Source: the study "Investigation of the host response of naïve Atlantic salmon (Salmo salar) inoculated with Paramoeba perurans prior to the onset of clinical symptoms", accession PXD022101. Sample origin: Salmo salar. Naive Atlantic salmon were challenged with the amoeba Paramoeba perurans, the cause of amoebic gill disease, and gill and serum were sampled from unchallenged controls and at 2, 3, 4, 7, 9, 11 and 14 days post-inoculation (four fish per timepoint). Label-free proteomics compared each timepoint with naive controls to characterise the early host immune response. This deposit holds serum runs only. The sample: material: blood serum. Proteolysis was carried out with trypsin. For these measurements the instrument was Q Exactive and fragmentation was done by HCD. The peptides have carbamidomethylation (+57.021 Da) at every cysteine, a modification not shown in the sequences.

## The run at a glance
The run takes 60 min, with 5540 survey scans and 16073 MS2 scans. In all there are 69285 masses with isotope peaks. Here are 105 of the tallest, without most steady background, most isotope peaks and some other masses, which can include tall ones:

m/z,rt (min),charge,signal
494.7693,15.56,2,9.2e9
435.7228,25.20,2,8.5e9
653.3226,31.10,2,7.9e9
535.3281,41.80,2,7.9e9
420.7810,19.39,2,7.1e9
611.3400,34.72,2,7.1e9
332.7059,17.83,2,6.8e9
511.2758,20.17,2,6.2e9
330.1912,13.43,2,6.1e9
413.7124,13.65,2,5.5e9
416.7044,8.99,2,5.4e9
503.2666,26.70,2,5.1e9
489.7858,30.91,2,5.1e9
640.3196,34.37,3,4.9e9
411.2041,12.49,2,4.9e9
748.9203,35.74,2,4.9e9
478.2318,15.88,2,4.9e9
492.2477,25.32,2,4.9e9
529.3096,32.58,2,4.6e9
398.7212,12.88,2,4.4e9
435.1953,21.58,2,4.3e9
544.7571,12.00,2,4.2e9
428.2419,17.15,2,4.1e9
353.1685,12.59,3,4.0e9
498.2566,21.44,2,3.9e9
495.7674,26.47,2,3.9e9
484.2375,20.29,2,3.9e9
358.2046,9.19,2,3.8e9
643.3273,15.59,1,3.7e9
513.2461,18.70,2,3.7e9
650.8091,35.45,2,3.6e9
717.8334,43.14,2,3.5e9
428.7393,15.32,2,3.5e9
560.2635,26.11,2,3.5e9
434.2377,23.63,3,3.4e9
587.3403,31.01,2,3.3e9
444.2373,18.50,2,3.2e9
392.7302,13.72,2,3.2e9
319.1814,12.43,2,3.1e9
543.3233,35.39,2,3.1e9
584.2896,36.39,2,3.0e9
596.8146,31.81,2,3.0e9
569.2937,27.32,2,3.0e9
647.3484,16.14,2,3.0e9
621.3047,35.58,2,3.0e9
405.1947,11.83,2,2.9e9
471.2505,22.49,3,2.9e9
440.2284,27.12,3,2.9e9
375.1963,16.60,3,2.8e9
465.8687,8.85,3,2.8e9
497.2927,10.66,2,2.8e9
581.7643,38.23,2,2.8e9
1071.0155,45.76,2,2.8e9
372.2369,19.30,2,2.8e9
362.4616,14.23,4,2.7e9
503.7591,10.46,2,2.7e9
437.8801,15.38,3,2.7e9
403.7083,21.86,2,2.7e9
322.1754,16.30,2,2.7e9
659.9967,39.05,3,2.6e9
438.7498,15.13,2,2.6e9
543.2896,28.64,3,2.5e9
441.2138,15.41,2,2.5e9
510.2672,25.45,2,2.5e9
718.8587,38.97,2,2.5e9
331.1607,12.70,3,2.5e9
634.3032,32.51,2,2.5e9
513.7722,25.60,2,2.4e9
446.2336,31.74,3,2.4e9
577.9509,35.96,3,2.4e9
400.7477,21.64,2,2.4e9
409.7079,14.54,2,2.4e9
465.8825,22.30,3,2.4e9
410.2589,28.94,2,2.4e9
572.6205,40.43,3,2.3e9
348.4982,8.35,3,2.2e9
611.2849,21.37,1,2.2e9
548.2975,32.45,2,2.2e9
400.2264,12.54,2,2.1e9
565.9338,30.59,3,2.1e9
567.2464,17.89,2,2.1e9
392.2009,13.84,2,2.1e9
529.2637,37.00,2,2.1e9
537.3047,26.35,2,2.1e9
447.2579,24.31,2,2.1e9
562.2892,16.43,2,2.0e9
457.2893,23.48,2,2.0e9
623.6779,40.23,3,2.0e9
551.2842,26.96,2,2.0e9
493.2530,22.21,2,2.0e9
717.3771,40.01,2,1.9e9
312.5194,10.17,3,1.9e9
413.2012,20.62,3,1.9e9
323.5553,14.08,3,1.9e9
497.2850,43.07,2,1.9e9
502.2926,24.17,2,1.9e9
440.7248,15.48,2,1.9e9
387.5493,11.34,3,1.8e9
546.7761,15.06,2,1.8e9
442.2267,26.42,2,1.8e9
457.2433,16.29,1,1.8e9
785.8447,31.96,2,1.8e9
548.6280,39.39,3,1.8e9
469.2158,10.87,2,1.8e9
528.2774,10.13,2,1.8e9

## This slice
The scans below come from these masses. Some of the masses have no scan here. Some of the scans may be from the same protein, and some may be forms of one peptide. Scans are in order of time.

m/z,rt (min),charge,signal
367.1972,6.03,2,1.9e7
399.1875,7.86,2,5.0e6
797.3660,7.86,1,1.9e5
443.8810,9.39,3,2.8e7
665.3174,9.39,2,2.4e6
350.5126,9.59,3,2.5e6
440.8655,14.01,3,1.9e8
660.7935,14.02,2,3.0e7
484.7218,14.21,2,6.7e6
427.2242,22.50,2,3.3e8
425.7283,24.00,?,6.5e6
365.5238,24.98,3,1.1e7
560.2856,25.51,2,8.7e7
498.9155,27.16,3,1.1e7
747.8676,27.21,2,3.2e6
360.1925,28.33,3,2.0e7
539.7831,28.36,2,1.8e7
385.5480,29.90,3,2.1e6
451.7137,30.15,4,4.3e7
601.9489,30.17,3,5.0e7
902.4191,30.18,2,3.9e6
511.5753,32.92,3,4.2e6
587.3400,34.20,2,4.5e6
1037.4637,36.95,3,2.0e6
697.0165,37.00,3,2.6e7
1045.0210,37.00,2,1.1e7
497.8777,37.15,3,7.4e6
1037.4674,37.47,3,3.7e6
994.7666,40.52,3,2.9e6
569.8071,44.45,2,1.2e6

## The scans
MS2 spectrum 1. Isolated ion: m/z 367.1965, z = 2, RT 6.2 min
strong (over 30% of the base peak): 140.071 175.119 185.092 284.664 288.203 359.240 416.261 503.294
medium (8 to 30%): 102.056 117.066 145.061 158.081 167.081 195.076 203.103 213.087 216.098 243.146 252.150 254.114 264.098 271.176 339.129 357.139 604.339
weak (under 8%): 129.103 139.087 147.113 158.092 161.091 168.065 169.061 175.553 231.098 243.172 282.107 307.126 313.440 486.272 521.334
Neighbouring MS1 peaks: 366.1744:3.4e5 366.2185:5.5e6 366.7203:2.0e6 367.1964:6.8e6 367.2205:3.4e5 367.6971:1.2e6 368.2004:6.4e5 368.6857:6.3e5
Match: ETSGALR (99%)
What each peak is: 175.119 [y1] | 288.203 [y2] | 359.240 [y3] | 416.261 [y4] | 503.294 [y5] | 252.150 [y5++] | 604.339 [y6] | 231.098 [b2] | 158.092 [y1-NH3] | 271.176 [y2-NH3] | 486.272 [y5-NH3] | 243.146 [y5-H2O++] | 213.087 [b2-H2O] | 357.139 [b4-H2O] | 102.056 [a1] | 203.103 [a2] | 117.066 [int. SG-CO] | 145.061 [int. SG] | 216.098 [int. SGA]

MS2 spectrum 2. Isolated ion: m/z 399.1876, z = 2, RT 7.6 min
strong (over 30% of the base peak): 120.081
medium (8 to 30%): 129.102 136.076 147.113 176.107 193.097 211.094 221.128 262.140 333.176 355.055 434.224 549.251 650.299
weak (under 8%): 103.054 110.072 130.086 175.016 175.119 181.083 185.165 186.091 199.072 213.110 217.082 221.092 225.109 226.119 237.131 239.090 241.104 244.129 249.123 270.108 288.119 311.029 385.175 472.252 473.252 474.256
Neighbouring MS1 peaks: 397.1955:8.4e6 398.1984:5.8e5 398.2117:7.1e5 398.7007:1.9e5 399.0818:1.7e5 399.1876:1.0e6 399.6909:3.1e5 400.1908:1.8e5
Match: FTDTADK (99%)
What each peak is: 147.113 [y1] | 262.140 [y2] | 333.176 [y3] | 434.224 [y4] | 549.251 [y5] | 650.299 [y6] | 249.123 [b2] | 129.102 [y1-H2O] | 130.086 [y1-NH3] | 244.129 [y2-H2O] | 221.128 [a2] | 199.072 [int. TD-H2O] | 217.082 [int. TD] | 270.108 [int. DTA-H2O] | 288.119 [int. DTA] | 120.081 [imm. F]

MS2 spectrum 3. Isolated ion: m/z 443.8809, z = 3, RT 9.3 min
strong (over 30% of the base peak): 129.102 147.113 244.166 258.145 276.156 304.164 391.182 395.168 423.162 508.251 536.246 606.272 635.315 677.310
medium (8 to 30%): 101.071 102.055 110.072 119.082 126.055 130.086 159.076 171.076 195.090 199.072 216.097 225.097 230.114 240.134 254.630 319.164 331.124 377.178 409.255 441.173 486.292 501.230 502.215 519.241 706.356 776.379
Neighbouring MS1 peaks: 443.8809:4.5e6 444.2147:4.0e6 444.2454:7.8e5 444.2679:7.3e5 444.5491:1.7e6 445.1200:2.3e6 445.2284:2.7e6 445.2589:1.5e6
Match: ESSHIVASQDEK (99%)
What each peak is: 147.113 [y1] | 276.156 [y2] | 391.182 [y3] | 519.241 [y4] | 606.272 [y5] | 677.310 [y6] | 776.379 [y7] | 441.173 [b4] | 129.102 [y1-H2O] | 130.086 [y1-NH3] | 258.145 [y2-H2O] | 501.230 [y4-H2O] | 502.215 [y4-NH3] | 199.072 [b2-H2O] | 423.162 [b4-H2O] | 536.246 [b5-H2O] | 635.315 [b6-H2O] | 706.356 [b7-H2O] | 102.055 [a1] | 159.076 [int. AS] | 216.097 [int. SQ] | 225.097 [int. SH] | 331.124 [int. SQD] | 101.071 [imm. Q] | 110.072 [imm. H]

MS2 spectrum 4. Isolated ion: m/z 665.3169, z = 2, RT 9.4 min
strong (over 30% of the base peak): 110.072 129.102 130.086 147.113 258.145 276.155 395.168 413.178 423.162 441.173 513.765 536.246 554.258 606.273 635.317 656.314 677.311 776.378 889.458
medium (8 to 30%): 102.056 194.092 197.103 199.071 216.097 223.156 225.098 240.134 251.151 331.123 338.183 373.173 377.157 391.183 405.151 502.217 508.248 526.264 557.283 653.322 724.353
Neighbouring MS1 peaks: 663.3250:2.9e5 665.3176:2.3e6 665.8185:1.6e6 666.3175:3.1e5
The same neutral mass as scan 3, at another charge and at about the same time. Recurring here: scan 3's b4, y1, y2, y3, y5, y6 and y7.
Match: ESSHIVASQDEK (99%)
What each peak is: 147.113 [y1] | 276.155 [y2] | 391.183 [y3] | 606.273 [y5] | 677.311 [y6] | 776.378 [y7] | 889.458 [y8] | 513.765 [y9++] | 557.283 [y10++] | 441.173 [b4] | 554.258 [b5] | 653.322 [b6] | 129.102 [y1-H2O] | 130.086 [y1-NH3] | 258.145 [y2-H2O] | 373.173 [y3-H2O] | 502.217 [y4-NH3] | 199.071 [b2-H2O] | 423.162 [b4-H2O] | 536.246 [b5-H2O] | 635.317 [b6-H2O] | 102.056 [a1] | 413.178 [a4] | 526.264 [a5] | 656.314 [precursor-H2O++] | 197.103 [int. SH-CO] | 216.097 [int. SQ] | 223.156 [int. HI-CO] | 225.098 [int. SH] | 251.151 [int. HI] | 331.123 [int. SQD] | 338.183 [int. SHI] | 110.072 [imm. H]

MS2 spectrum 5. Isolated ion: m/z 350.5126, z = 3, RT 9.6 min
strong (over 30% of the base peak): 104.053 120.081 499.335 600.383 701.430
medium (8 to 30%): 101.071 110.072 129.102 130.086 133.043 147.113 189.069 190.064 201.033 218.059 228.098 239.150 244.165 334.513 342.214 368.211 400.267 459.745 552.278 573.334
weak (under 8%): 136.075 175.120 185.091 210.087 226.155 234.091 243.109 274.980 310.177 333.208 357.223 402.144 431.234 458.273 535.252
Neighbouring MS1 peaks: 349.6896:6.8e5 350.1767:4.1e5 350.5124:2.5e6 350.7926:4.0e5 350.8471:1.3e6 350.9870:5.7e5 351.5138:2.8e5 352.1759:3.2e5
Match: MGCTTVRPK (99%)
What each peak is: 147.113 [y1] | 244.165 [y2] | 400.267 [y3] | 499.335 [y4] | 600.383 [y5] | 701.430 [y6] | 431.234 [y7++] | 459.745 [y8++] | 189.069 [b2] | 129.102 [y1-H2O] | 130.086 [y1-NH3] | 226.155 [y2-H2O] | 342.214 [y6-H2O++] | 190.064 [int. GC-CO] | 218.059 [int. GC] | 357.223 [int. TVR] | 458.273 [int. TTVR] | 104.053 [imm. M] | 133.043 [imm. C(cam)]

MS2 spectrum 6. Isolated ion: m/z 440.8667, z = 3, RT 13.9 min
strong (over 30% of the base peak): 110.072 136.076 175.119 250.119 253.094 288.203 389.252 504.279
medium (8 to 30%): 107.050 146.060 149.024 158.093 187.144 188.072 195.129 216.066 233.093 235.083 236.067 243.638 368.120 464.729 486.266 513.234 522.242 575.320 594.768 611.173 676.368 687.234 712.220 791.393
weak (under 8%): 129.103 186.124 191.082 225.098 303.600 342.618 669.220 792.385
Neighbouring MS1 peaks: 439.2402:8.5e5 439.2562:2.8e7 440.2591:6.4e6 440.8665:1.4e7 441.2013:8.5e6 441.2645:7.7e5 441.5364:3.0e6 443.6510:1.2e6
Match: NYDHDTADTIR (99%)
What each peak is: 175.119 [y1] | 288.203 [y2] | 389.252 [y3] | 195.129 [y3++] | 504.279 [y4] | 575.320 [y5] | 676.368 [y6] | 791.393 [y7] | 464.729 [y8++] | 522.242 [y9++] | 158.093 [y1-NH3] | 186.124 [y3-H2O++] | 486.266 [y4-H2O] | 243.638 [y4-H2O++] | 513.234 [y9-H2O++] | 594.768 [y10-H2O++] | 250.119 [a2] | 225.098 [int. DH-CO] | 253.094 [int. DH] | 368.120 [int. DHD] | 110.072 [imm. H] | 136.076 [imm. Y]

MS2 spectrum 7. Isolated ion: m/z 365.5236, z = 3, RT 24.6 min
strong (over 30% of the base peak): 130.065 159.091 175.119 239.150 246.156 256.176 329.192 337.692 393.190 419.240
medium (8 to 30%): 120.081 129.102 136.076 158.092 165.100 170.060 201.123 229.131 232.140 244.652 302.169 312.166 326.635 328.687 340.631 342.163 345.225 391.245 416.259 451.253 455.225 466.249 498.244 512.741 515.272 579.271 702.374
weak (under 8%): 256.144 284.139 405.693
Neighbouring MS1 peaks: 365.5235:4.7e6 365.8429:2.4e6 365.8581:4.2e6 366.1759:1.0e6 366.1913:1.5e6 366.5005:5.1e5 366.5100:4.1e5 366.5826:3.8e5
Match: VRYPWM[Oxidation]AR (99%)
What each peak is: 175.119 [y1] | 246.156 [y2] | 393.190 [y3] | 579.271 [y4] | 498.244 [y7++] | 256.176 [b2] | 419.240 [b3] | 702.374 [b5] | 158.092 [y1-NH3] | 229.131 [y2-NH3] | 329.192 [y3-CH4SO] | 515.272 [y4-CH4SO] | 466.249 [y7-CH4SO++] | 239.150 [b2-NH3] | 120.081 [b2-NH3++] | 391.245 [a3] | 256.144 [int. PW-CO] | 284.139 [int. PW] | 136.076 [imm. Y] | 159.091 [imm. W]

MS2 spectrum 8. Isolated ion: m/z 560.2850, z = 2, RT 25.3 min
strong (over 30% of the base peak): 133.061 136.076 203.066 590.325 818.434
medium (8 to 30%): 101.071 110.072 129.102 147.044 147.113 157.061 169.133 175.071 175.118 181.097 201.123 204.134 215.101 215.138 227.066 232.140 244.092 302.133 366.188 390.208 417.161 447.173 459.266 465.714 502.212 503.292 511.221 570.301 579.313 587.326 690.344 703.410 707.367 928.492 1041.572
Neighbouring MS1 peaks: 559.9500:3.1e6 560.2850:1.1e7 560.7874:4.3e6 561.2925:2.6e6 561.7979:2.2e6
Match: SDVDISINTR (99%)
What each peak is: 175.118 [y1] | 390.208 [y3] | 503.292 [y4] | 590.325 [y5] | 703.410 [y6] | 818.434 [y7] | 203.066 [b2] | 302.133 [b3] | 417.161 [b4] | 175.071 [a2]

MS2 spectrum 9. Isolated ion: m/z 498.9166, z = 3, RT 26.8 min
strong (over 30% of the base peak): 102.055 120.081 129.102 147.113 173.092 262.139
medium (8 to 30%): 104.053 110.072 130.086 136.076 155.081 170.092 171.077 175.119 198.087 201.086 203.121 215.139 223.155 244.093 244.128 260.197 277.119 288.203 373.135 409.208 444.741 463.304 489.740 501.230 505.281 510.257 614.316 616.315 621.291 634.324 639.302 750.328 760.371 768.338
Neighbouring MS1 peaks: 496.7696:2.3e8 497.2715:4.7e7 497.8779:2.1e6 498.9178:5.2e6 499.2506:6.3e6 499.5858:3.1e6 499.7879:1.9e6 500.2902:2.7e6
Match: LKDGAELEETFDK (99%)
What each peak is: 147.113 [y1] | 262.139 [y2] | 409.208 [y3] | 510.257 [y4] | 639.302 [y5] | 768.338 [y6] | 614.316 [b6] | 129.102 [y1-H2O] | 130.086 [y1-NH3] | 244.128 [y2-H2O] | 621.291 [y5-H2O] | 750.328 [y6-H2O] | 173.092 [int. AE-CO] | 201.086 [int. AE] | 244.093 [int. DGA] | 373.135 [int. DGAE] | 102.055 [imm. E] | 120.081 [imm. F]

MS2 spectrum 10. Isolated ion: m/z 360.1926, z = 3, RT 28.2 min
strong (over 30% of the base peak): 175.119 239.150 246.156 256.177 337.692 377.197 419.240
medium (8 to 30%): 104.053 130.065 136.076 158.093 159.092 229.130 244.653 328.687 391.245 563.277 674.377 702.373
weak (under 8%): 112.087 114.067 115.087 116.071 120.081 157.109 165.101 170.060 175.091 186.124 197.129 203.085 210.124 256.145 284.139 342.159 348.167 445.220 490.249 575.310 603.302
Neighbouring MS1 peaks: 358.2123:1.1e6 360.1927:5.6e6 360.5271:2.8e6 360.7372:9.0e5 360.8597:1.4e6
Compared with scan 7, this peptide measures about 15.99 Da lighter. Shared peaks include that scan's b2, b3, b5, y1 and y2. Moved by the same mass, divided by the ion's charge: scan 7's y3 to 377.197, y4 to 563.277, y7++ to 490.249.
Match: VRYPWMAR (99%)
What each peak is: 175.119 [y1] | 246.156 [y2] | 377.197 [y3] | 563.277 [y4] | 490.249 [y7++] | 256.177 [b2] | 419.240 [b3] | 210.124 [b3++] | 702.373 [b5] | 157.109 [y1-H2O] | 158.093 [y1-NH3] | 229.130 [y2-NH3] | 239.150 [b2-NH3] | 120.081 [b2-NH3++] | 391.245 [a3] | 674.377 [a5] | 175.091 [int. MA-CO] | 203.085 [int. MA] | 256.145 [int. PW-CO] | 284.139 [int. PW] | 603.302 [int. RYPW] | 104.053 [imm. M] | 112.087 [imm. R-NH3] | 136.076 [imm. Y] | 159.092 [imm. W]

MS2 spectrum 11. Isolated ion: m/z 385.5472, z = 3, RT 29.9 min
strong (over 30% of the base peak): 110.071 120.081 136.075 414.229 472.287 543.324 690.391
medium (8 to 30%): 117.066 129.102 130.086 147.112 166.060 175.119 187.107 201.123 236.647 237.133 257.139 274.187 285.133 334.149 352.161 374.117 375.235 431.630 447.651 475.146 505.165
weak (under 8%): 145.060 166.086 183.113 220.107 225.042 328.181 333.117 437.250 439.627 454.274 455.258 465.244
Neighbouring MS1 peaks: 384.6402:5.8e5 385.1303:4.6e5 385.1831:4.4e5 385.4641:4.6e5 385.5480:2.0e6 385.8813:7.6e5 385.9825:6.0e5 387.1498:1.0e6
Match: LDVHFAPTVR (99%)
What each peak is: 175.119 [y1] | 274.187 [y2] | 375.235 [y3] | 472.287 [y4] | 236.647 [y4++] | 543.324 [y5] | 690.391 [y6] | 414.229 [y7++] | 465.244 [b4] | 454.274 [y4-H2O] | 455.258 [y4-NH3] | 201.123 [a2] | 437.250 [a4] | 237.133 [int. VH] | 257.139 [int. HF-CO] | 285.133 [int. HF] | 352.161 [int. DVH] | 110.071 [imm. H] | 120.081 [imm. F]

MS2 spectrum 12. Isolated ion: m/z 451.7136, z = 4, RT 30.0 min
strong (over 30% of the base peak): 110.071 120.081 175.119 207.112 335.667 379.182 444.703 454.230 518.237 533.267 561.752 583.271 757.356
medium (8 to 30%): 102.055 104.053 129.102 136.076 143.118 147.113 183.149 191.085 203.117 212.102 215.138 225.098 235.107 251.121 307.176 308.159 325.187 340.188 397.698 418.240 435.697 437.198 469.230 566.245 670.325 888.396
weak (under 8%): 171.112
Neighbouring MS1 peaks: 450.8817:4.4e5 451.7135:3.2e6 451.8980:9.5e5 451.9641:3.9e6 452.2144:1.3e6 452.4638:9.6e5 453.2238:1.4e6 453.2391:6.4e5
Match: NPIEEVSFMSHDKDR (98%)
What each peak is: 175.119 [y1] | 418.240 [y3] | 533.267 [y4] | 670.325 [y5] | 335.667 [y5++] | 757.356 [y6] | 379.182 [y6++] | 888.396 [y7] | 444.703 [y7++] | 518.237 [y8++] | 561.752 [y9++] | 212.102 [b2] | 325.187 [b3] | 454.230 [b4] | 583.271 [b5] | 435.697 [y7-H2O++] | 307.176 [b3-H2O] | 308.159 [b3-NH3] | 437.198 [b4-NH3] | 566.245 [b5-NH3] | 207.112 [int. SF-CO] | 225.098 [int. SH] | 235.107 [int. SF] | 340.188 [int. PIE] | 469.230 [int. PIEE] | 102.055 [imm. E] | 104.053 [imm. M] | 110.071 [imm. H] | 120.081 [imm. F]

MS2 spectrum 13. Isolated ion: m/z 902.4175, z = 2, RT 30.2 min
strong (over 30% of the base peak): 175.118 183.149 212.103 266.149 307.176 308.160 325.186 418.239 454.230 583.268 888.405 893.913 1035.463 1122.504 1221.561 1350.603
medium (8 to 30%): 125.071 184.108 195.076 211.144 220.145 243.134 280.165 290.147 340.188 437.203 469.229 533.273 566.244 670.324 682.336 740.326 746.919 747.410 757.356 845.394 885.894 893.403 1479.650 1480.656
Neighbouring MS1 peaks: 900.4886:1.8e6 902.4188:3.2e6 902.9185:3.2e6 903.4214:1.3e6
The same neutral mass as scan 12, in a different charge state and at about the same time. Shared peaks include scan 12's b4, b5, y1, y3, y4, y5, y6 and y7.
Match: NPIEEVSFMSHDKDR (99%)
What each peak is: 175.118 [y1] | 290.147 [y2] | 418.239 [y3] | 533.273 [y4] | 670.324 [y5] | 757.356 [y6] | 888.405 [y7] | 1035.463 [y8] | 1122.504 [y9] | 1221.561 [y10] | 1350.603 [y11] | 1479.650 [y12] | 740.326 [y12++] | 845.394 [y14++] | 212.103 [b2] | 325.186 [b3] | 454.230 [b4] | 583.268 [b5] | 682.336 [b6] | 195.076 [b2-NH3] | 307.176 [b3-H2O] | 308.160 [b3-NH3] | 437.203 [b4-NH3] | 566.244 [b5-NH3] | 184.108 [a2] | 893.403 [precursor-H2O++] | 893.913 [precursor-NH3++] | 183.149 [int. PI-CO] | 211.144 [int. PI] | 243.134 [int. IE] | 340.188 [int. PIE] | 469.229 [int. PIEE] | 1480.656 [y12 isotope]

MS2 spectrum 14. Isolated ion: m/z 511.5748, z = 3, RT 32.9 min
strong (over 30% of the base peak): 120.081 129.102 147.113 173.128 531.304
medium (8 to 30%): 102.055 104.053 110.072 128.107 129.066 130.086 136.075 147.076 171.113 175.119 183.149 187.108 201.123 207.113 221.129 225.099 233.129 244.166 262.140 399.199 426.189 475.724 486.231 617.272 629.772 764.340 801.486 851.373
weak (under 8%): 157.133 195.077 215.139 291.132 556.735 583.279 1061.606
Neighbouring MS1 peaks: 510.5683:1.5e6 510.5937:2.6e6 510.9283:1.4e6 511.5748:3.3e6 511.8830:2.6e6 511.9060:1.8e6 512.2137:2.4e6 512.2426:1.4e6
Relative to scan 13, this peptide measures about 271.12 Da lighter. Shifted by that mass: that scan's y5 to 399.199 (y3 here), y6 to 486.231 (y4 here), y7 to 617.272 (y5 here), y8 to 764.340 (y6 here), y9 to 851.373 (y7 here).
Match: NPIEEVSFMSHDK (99%)
What each peak is: 147.113 [y1] | 262.140 [y2] | 399.199 [y3] | 486.231 [y4] | 617.272 [y5] | 764.340 [y6] | 851.373 [y7] | 426.189 [y7++] | 475.724 [y8++] | 129.102 [y1-H2O] | 130.086 [y1-NH3] | 195.077 [b2-NH3] | 187.108 [int. VS] | 225.099 [int. SH] | 102.055 [imm. E] | 104.053 [imm. M] | 110.072 [imm. H] | 120.081 [imm. F]

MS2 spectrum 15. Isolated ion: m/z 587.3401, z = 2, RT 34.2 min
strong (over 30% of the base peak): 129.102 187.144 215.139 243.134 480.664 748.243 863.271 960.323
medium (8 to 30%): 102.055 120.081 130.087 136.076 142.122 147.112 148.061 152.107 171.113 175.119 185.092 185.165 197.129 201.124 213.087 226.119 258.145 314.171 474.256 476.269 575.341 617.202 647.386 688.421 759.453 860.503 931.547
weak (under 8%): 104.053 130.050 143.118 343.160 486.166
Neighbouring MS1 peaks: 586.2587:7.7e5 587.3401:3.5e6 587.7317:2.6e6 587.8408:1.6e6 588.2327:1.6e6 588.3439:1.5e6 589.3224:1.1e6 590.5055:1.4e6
Match: LEATAIVSLEK (99%)
What each peak is: 147.112 [y1] | 476.269 [y4] | 575.341 [y5] | 688.421 [y6] | 759.453 [y7] | 860.503 [y8] | 931.547 [y9] | 243.134 [b2] | 314.171 [b3] | 129.102 [y1-H2O] | 130.087 [y1-NH3] | 258.145 [y2-H2O] | 215.139 [a2] | 102.055 [imm. E]

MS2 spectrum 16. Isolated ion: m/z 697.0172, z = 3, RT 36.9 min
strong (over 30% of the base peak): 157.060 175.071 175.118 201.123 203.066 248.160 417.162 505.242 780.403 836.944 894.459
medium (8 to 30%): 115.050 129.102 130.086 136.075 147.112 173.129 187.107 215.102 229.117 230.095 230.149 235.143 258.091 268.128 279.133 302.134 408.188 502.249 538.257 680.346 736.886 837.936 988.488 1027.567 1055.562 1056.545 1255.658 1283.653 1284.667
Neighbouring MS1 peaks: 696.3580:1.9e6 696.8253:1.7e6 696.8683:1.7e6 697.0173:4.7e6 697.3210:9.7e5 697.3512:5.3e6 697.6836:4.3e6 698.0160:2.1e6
Against scan 8, this peptide measures about 969.47 Da heavier. Shared peaks include scan 8's b2, b3 and b4.
Match: SDVDISINTRPICIPCTK (99%)
What each peak is: 147.112 [y1] | 248.160 [y2] | 408.188 [y3] | 505.242 [y4] | 988.488 [y8] | 680.346 [y11++] | 736.886 [y12++] | 780.403 [y13++] | 836.944 [y14++] | 894.459 [y15++] | 203.066 [b2] | 302.134 [b3] | 417.162 [b4] | 129.102 [y1-H2O] | 130.086 [y1-NH3] | 230.149 [y2-H2O] | 175.071 [a2] | 173.129 [int. IS-CO] | 187.107 [int. DV-CO] | 201.123 [int. IS] | 215.102 [int. DV] | 229.117 [int. DI] | 230.095 [int. PC-CO] | 258.091 [int. PC]

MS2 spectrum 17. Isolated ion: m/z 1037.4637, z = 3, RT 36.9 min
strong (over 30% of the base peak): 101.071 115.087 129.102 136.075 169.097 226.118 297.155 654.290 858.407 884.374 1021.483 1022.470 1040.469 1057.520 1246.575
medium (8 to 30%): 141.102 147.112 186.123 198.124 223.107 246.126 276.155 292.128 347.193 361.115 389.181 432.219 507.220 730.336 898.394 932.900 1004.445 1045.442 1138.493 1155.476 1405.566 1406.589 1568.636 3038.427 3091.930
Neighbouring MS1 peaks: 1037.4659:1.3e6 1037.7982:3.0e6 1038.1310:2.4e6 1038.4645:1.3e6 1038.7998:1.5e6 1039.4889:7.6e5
Match: KQAECLQYPQPAQYSYDGVTEFCAEK (90%)
What each peak is: 147.112 [y1] | 276.155 [y2] | 347.193 [y3] | 507.220 [y4] | 654.290 [y5] | 884.374 [y7] | 1040.469 [y9] | 1155.476 [y10] | 1405.566 [y12] | 1568.636 [y13] | 932.900 [y16++] | 1045.442 [y18++] | 858.407 [b7] | 1021.483 [b8] | 1246.575 [b10] | 129.102 [y1-H2O] | 1022.470 [y9-H2O] | 1138.493 [y10-NH3] | 1004.445 [b8-NH3] | 141.102 [int. PA-CO] | 169.097 [int. PA] | 198.124 [int. PQ-CO] | 226.118 [int. PQ] | 292.128 [int. QY] | 297.155 [int. QPA] | 361.115 [int. AEC] | 389.181 [int. QYP] | 101.071 [imm. Q] | 136.075 [imm. Y]

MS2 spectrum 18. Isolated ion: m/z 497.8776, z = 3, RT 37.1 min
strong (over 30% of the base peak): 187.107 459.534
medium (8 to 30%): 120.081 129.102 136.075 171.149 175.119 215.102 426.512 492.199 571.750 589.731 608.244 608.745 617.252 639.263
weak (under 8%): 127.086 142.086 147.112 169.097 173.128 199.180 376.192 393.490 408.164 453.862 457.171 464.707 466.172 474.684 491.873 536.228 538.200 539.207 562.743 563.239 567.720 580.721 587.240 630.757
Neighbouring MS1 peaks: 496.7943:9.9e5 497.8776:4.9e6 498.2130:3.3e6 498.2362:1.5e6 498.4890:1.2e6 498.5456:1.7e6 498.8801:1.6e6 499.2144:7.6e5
Match: DVVTENFLCSGGR with a calcium ion in place of two protons (+37.947 Da) (unlocalised) (90%)
What each peak is: 175.119 [y1] | 376.192 [y4] | 536.228 [y5] | 539.207 [y9++] | 589.731 [y10++] | 393.490 [y10+++] | 639.263 [y11++] | 426.512 [y11+++] | 459.534 [y12+++] | 215.102 [b2] | 580.721 [y10-H2O++] | 630.757 [y11-NH3++] | 187.107 [a2] | 491.873 [precursor-H2O+++] | 492.199 [precursor-NH3+++] | 120.081 [imm. F]

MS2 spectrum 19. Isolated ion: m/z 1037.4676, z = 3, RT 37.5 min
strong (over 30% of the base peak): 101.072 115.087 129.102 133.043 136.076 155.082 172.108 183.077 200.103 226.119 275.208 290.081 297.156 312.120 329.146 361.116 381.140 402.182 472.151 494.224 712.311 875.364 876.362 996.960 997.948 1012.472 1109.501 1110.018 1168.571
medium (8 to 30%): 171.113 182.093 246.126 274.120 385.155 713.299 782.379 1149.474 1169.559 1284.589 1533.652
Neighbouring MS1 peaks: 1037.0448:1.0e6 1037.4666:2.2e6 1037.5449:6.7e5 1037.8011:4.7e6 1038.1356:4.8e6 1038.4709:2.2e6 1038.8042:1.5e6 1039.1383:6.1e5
Match: QAECLQYPQPAQYSYDGVTEFCAEKK (90%)
What each peak is: 275.208 [y2] | 782.379 [y6] | 1012.472 [y8] | 1168.571 [y10] | 996.960 [y17++] | 1109.501 [y19++] | 200.103 [b2] | 329.146 [b3] | 129.102 [y1-H2O] | 182.093 [b2-H2O] | 183.077 [b2-NH3] | 312.120 [b3-NH3] | 472.151 [b4-NH3] | 712.311 [b6-H2O] | 713.299 [b6-NH3] | 875.364 [b7-H2O] | 876.362 [b7-NH3] | 101.072 [a1] | 172.108 [a2] | 226.119 [int. PQ] | 246.126 [int. CL-CO] | 274.120 [int. CL] | 290.081 [int. EC] | 297.156 [int. QPA] | 361.116 [int. AEC] | 402.182 [int. CLQ] | 133.043 [imm. C(cam)] | 136.076 [imm. Y]

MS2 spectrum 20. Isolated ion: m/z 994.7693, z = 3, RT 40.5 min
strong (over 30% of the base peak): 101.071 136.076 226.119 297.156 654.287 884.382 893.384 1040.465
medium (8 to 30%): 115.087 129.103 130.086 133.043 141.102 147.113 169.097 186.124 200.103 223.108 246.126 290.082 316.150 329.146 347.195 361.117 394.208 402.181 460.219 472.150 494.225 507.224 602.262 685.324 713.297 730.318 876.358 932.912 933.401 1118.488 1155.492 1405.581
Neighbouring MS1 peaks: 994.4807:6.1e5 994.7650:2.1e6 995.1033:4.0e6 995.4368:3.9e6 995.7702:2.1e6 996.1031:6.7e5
Relative to scan 17, this peptide measures about 128.08 Da lighter. Recurring here: scan 17's y3, y4, y5, y7, y9, y10, y12 and y16++. Shifted by that mass: that scan's b7 to 730.318 (b6 here), b8 to 893.384 (b7 here), b10 to 1118.488 (b9 here).
Match: QAECLQYPQPAQYSYDGVTEFCAEK (99%)
What each peak is: 147.113 [y1] | 347.195 [y3] | 507.224 [y4] | 654.287 [y5] | 884.382 [y7] | 1040.465 [y9] | 1155.492 [y10] | 1405.581 [y12] | 932.912 [y16++] | 200.103 [b2] | 329.146 [b3] | 602.262 [b5] | 730.318 [b6] | 893.384 [b7] | 1118.488 [b9] | 129.103 [y1-H2O] | 130.086 [y1-NH3] | 472.150 [b4-NH3] | 713.297 [b6-NH3] | 876.358 [b7-NH3] | 101.071 [a1] | 141.102 [int. PA-CO] | 169.097 [int. PA] | 226.119 [int. PQ] | 290.082 [int. EC] | 297.156 [int. QPA] | 361.117 [int. AEC] | 394.208 [int. PQPA] | 402.181 [int. CLQ] | 460.219 [int. PAQY] | 133.043 [imm. C(cam)] | 136.076 [imm. Y]

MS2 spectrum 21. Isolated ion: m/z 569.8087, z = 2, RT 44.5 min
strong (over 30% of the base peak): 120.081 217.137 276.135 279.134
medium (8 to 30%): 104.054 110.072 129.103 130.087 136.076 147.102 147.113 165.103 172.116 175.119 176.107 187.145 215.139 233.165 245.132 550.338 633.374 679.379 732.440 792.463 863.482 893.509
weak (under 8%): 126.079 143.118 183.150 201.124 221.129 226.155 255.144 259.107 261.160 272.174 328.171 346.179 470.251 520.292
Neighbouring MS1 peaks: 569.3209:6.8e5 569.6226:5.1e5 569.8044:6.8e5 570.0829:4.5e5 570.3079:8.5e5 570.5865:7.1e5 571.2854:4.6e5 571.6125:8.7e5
Match: FQMVLFTPR (99%)
What each peak is: 175.119 [y1] | 272.174 [y2] | 520.292 [y4] | 633.374 [y5] | 732.440 [y6] | 863.482 [y7] | 276.135 [b2] | 255.144 [y2-NH3] | 259.107 [b2-NH3] | 346.179 [int. FTP] | 104.054 [imm. M] | 120.081 [imm. F]

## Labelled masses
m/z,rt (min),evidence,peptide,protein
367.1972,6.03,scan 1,ETSGALR,C3/C5 convertase (A0A1S3RH23)
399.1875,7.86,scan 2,FTDTADK,C3/C5 convertase (A0A1S3RH23)
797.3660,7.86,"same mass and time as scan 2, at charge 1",FTDTADK,C3/C5 convertase (A0A1S3RH23)
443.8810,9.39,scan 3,ESSHIVASQDEK,Saxitoxin and tetrodotoxin-binding protein 2 (A0A1S3RTD1)
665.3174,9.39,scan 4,ESSHIVASQDEK,Saxitoxin and tetrodotoxin-binding protein 2 (A0A1S3RTD1)
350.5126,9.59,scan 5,MGCTTVRPK,proza
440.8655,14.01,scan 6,NYDHDTADTIR,C3/C5 convertase (A0A1S3RH23)
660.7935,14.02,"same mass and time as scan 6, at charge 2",NYDHDTADTIR,C3/C5 convertase (A0A1S3RH23)
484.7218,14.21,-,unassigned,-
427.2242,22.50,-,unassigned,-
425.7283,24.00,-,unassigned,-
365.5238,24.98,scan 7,VRYPWM[Oxidation]AR,C3/C5 convertase (A0A1S3RH23)
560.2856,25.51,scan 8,SDVDISINTR,C3/C5 convertase (A0A1S3RH23)
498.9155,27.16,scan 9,LKDGAELEETFDK,C3/C5 convertase (A0A1S3RH23)
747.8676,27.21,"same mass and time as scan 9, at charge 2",LKDGAELEETFDK,C3/C5 convertase (A0A1S3RH23)
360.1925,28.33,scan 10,VRYPWMAR,C3/C5 convertase (A0A1S3RH23)
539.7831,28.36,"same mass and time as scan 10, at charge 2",VRYPWMAR,C3/C5 convertase (A0A1S3RH23)
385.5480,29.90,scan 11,LDVHFAPTVR,Cell adhesion molecule 4 isoform X1 (A0ABM3EUB7)
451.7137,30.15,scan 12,NPIEEVSFMSHDKDR,C3/C5 convertase (A0A1S3RH23)
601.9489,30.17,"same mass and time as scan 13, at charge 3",NPIEEVSFMSHDKDR,C3/C5 convertase (A0A1S3RH23)
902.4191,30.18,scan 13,NPIEEVSFMSHDKDR,C3/C5 convertase (A0A1S3RH23)
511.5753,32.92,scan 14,NPIEEVSFMSHDK,C3/C5 convertase (A0A1S3RH23)
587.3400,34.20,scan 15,LEATAIVSLEK,HG2A
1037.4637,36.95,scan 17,KQAECLQYPQPAQYSYDGVTEFCAEK,Saxitoxin and tetrodotoxin-binding protein 2 (A0A1S3RTD1)
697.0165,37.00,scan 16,SDVDISINTRPICIPCTK,C3/C5 convertase (A0A1S3RH23)
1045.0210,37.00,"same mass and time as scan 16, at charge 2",SDVDISINTRPICIPCTK,C3/C5 convertase (A0A1S3RH23)
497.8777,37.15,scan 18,DVVTENFLCSGGR with a calcium ion in place of two protons (+37.947 Da); the site is not settled,C3/C5 convertase (A0A1S3RH23)
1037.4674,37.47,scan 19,QAECLQYPQPAQYSYDGVTEFCAEKK,Saxitoxin and tetrodotoxin-binding protein 2 (A0A1S3RTD1)
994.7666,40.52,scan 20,QAECLQYPQPAQYSYDGVTEFCAEK,Saxitoxin and tetrodotoxin-binding protein 2 (A0A1S3RTD1)
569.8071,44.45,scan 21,FQMVLFTPR,Cell adhesion molecule 4 isoform X1 (A0ABM3EUB7)

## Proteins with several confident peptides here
- Scans 1, 2, 6, 7, 8, 9, 10, 12, 13, 14, 16 and 18: 10 peptides of C3/C5 convertase (LOC106602980, A0A1S3RH23). These scans cover residues 447-459, 475-493, 525-531, 578-602, 620-634 and 672-684 of its 772 residues.
- Scans 3, 4, 17, 19 and 20: 4 peptides of Saxitoxin and tetrodotoxin-binding protein 2 (LOC106604696, A0A1S3RTD1). These scans cover residues 161-199 of its 203 residues.
- Scans 11 and 21: 2 peptides of Cell adhesion molecule 4 isoform X1 (LOC106605679, A0ABM3EUB7). These scans cover residues 83-91 and 223-232 of its 427 residues.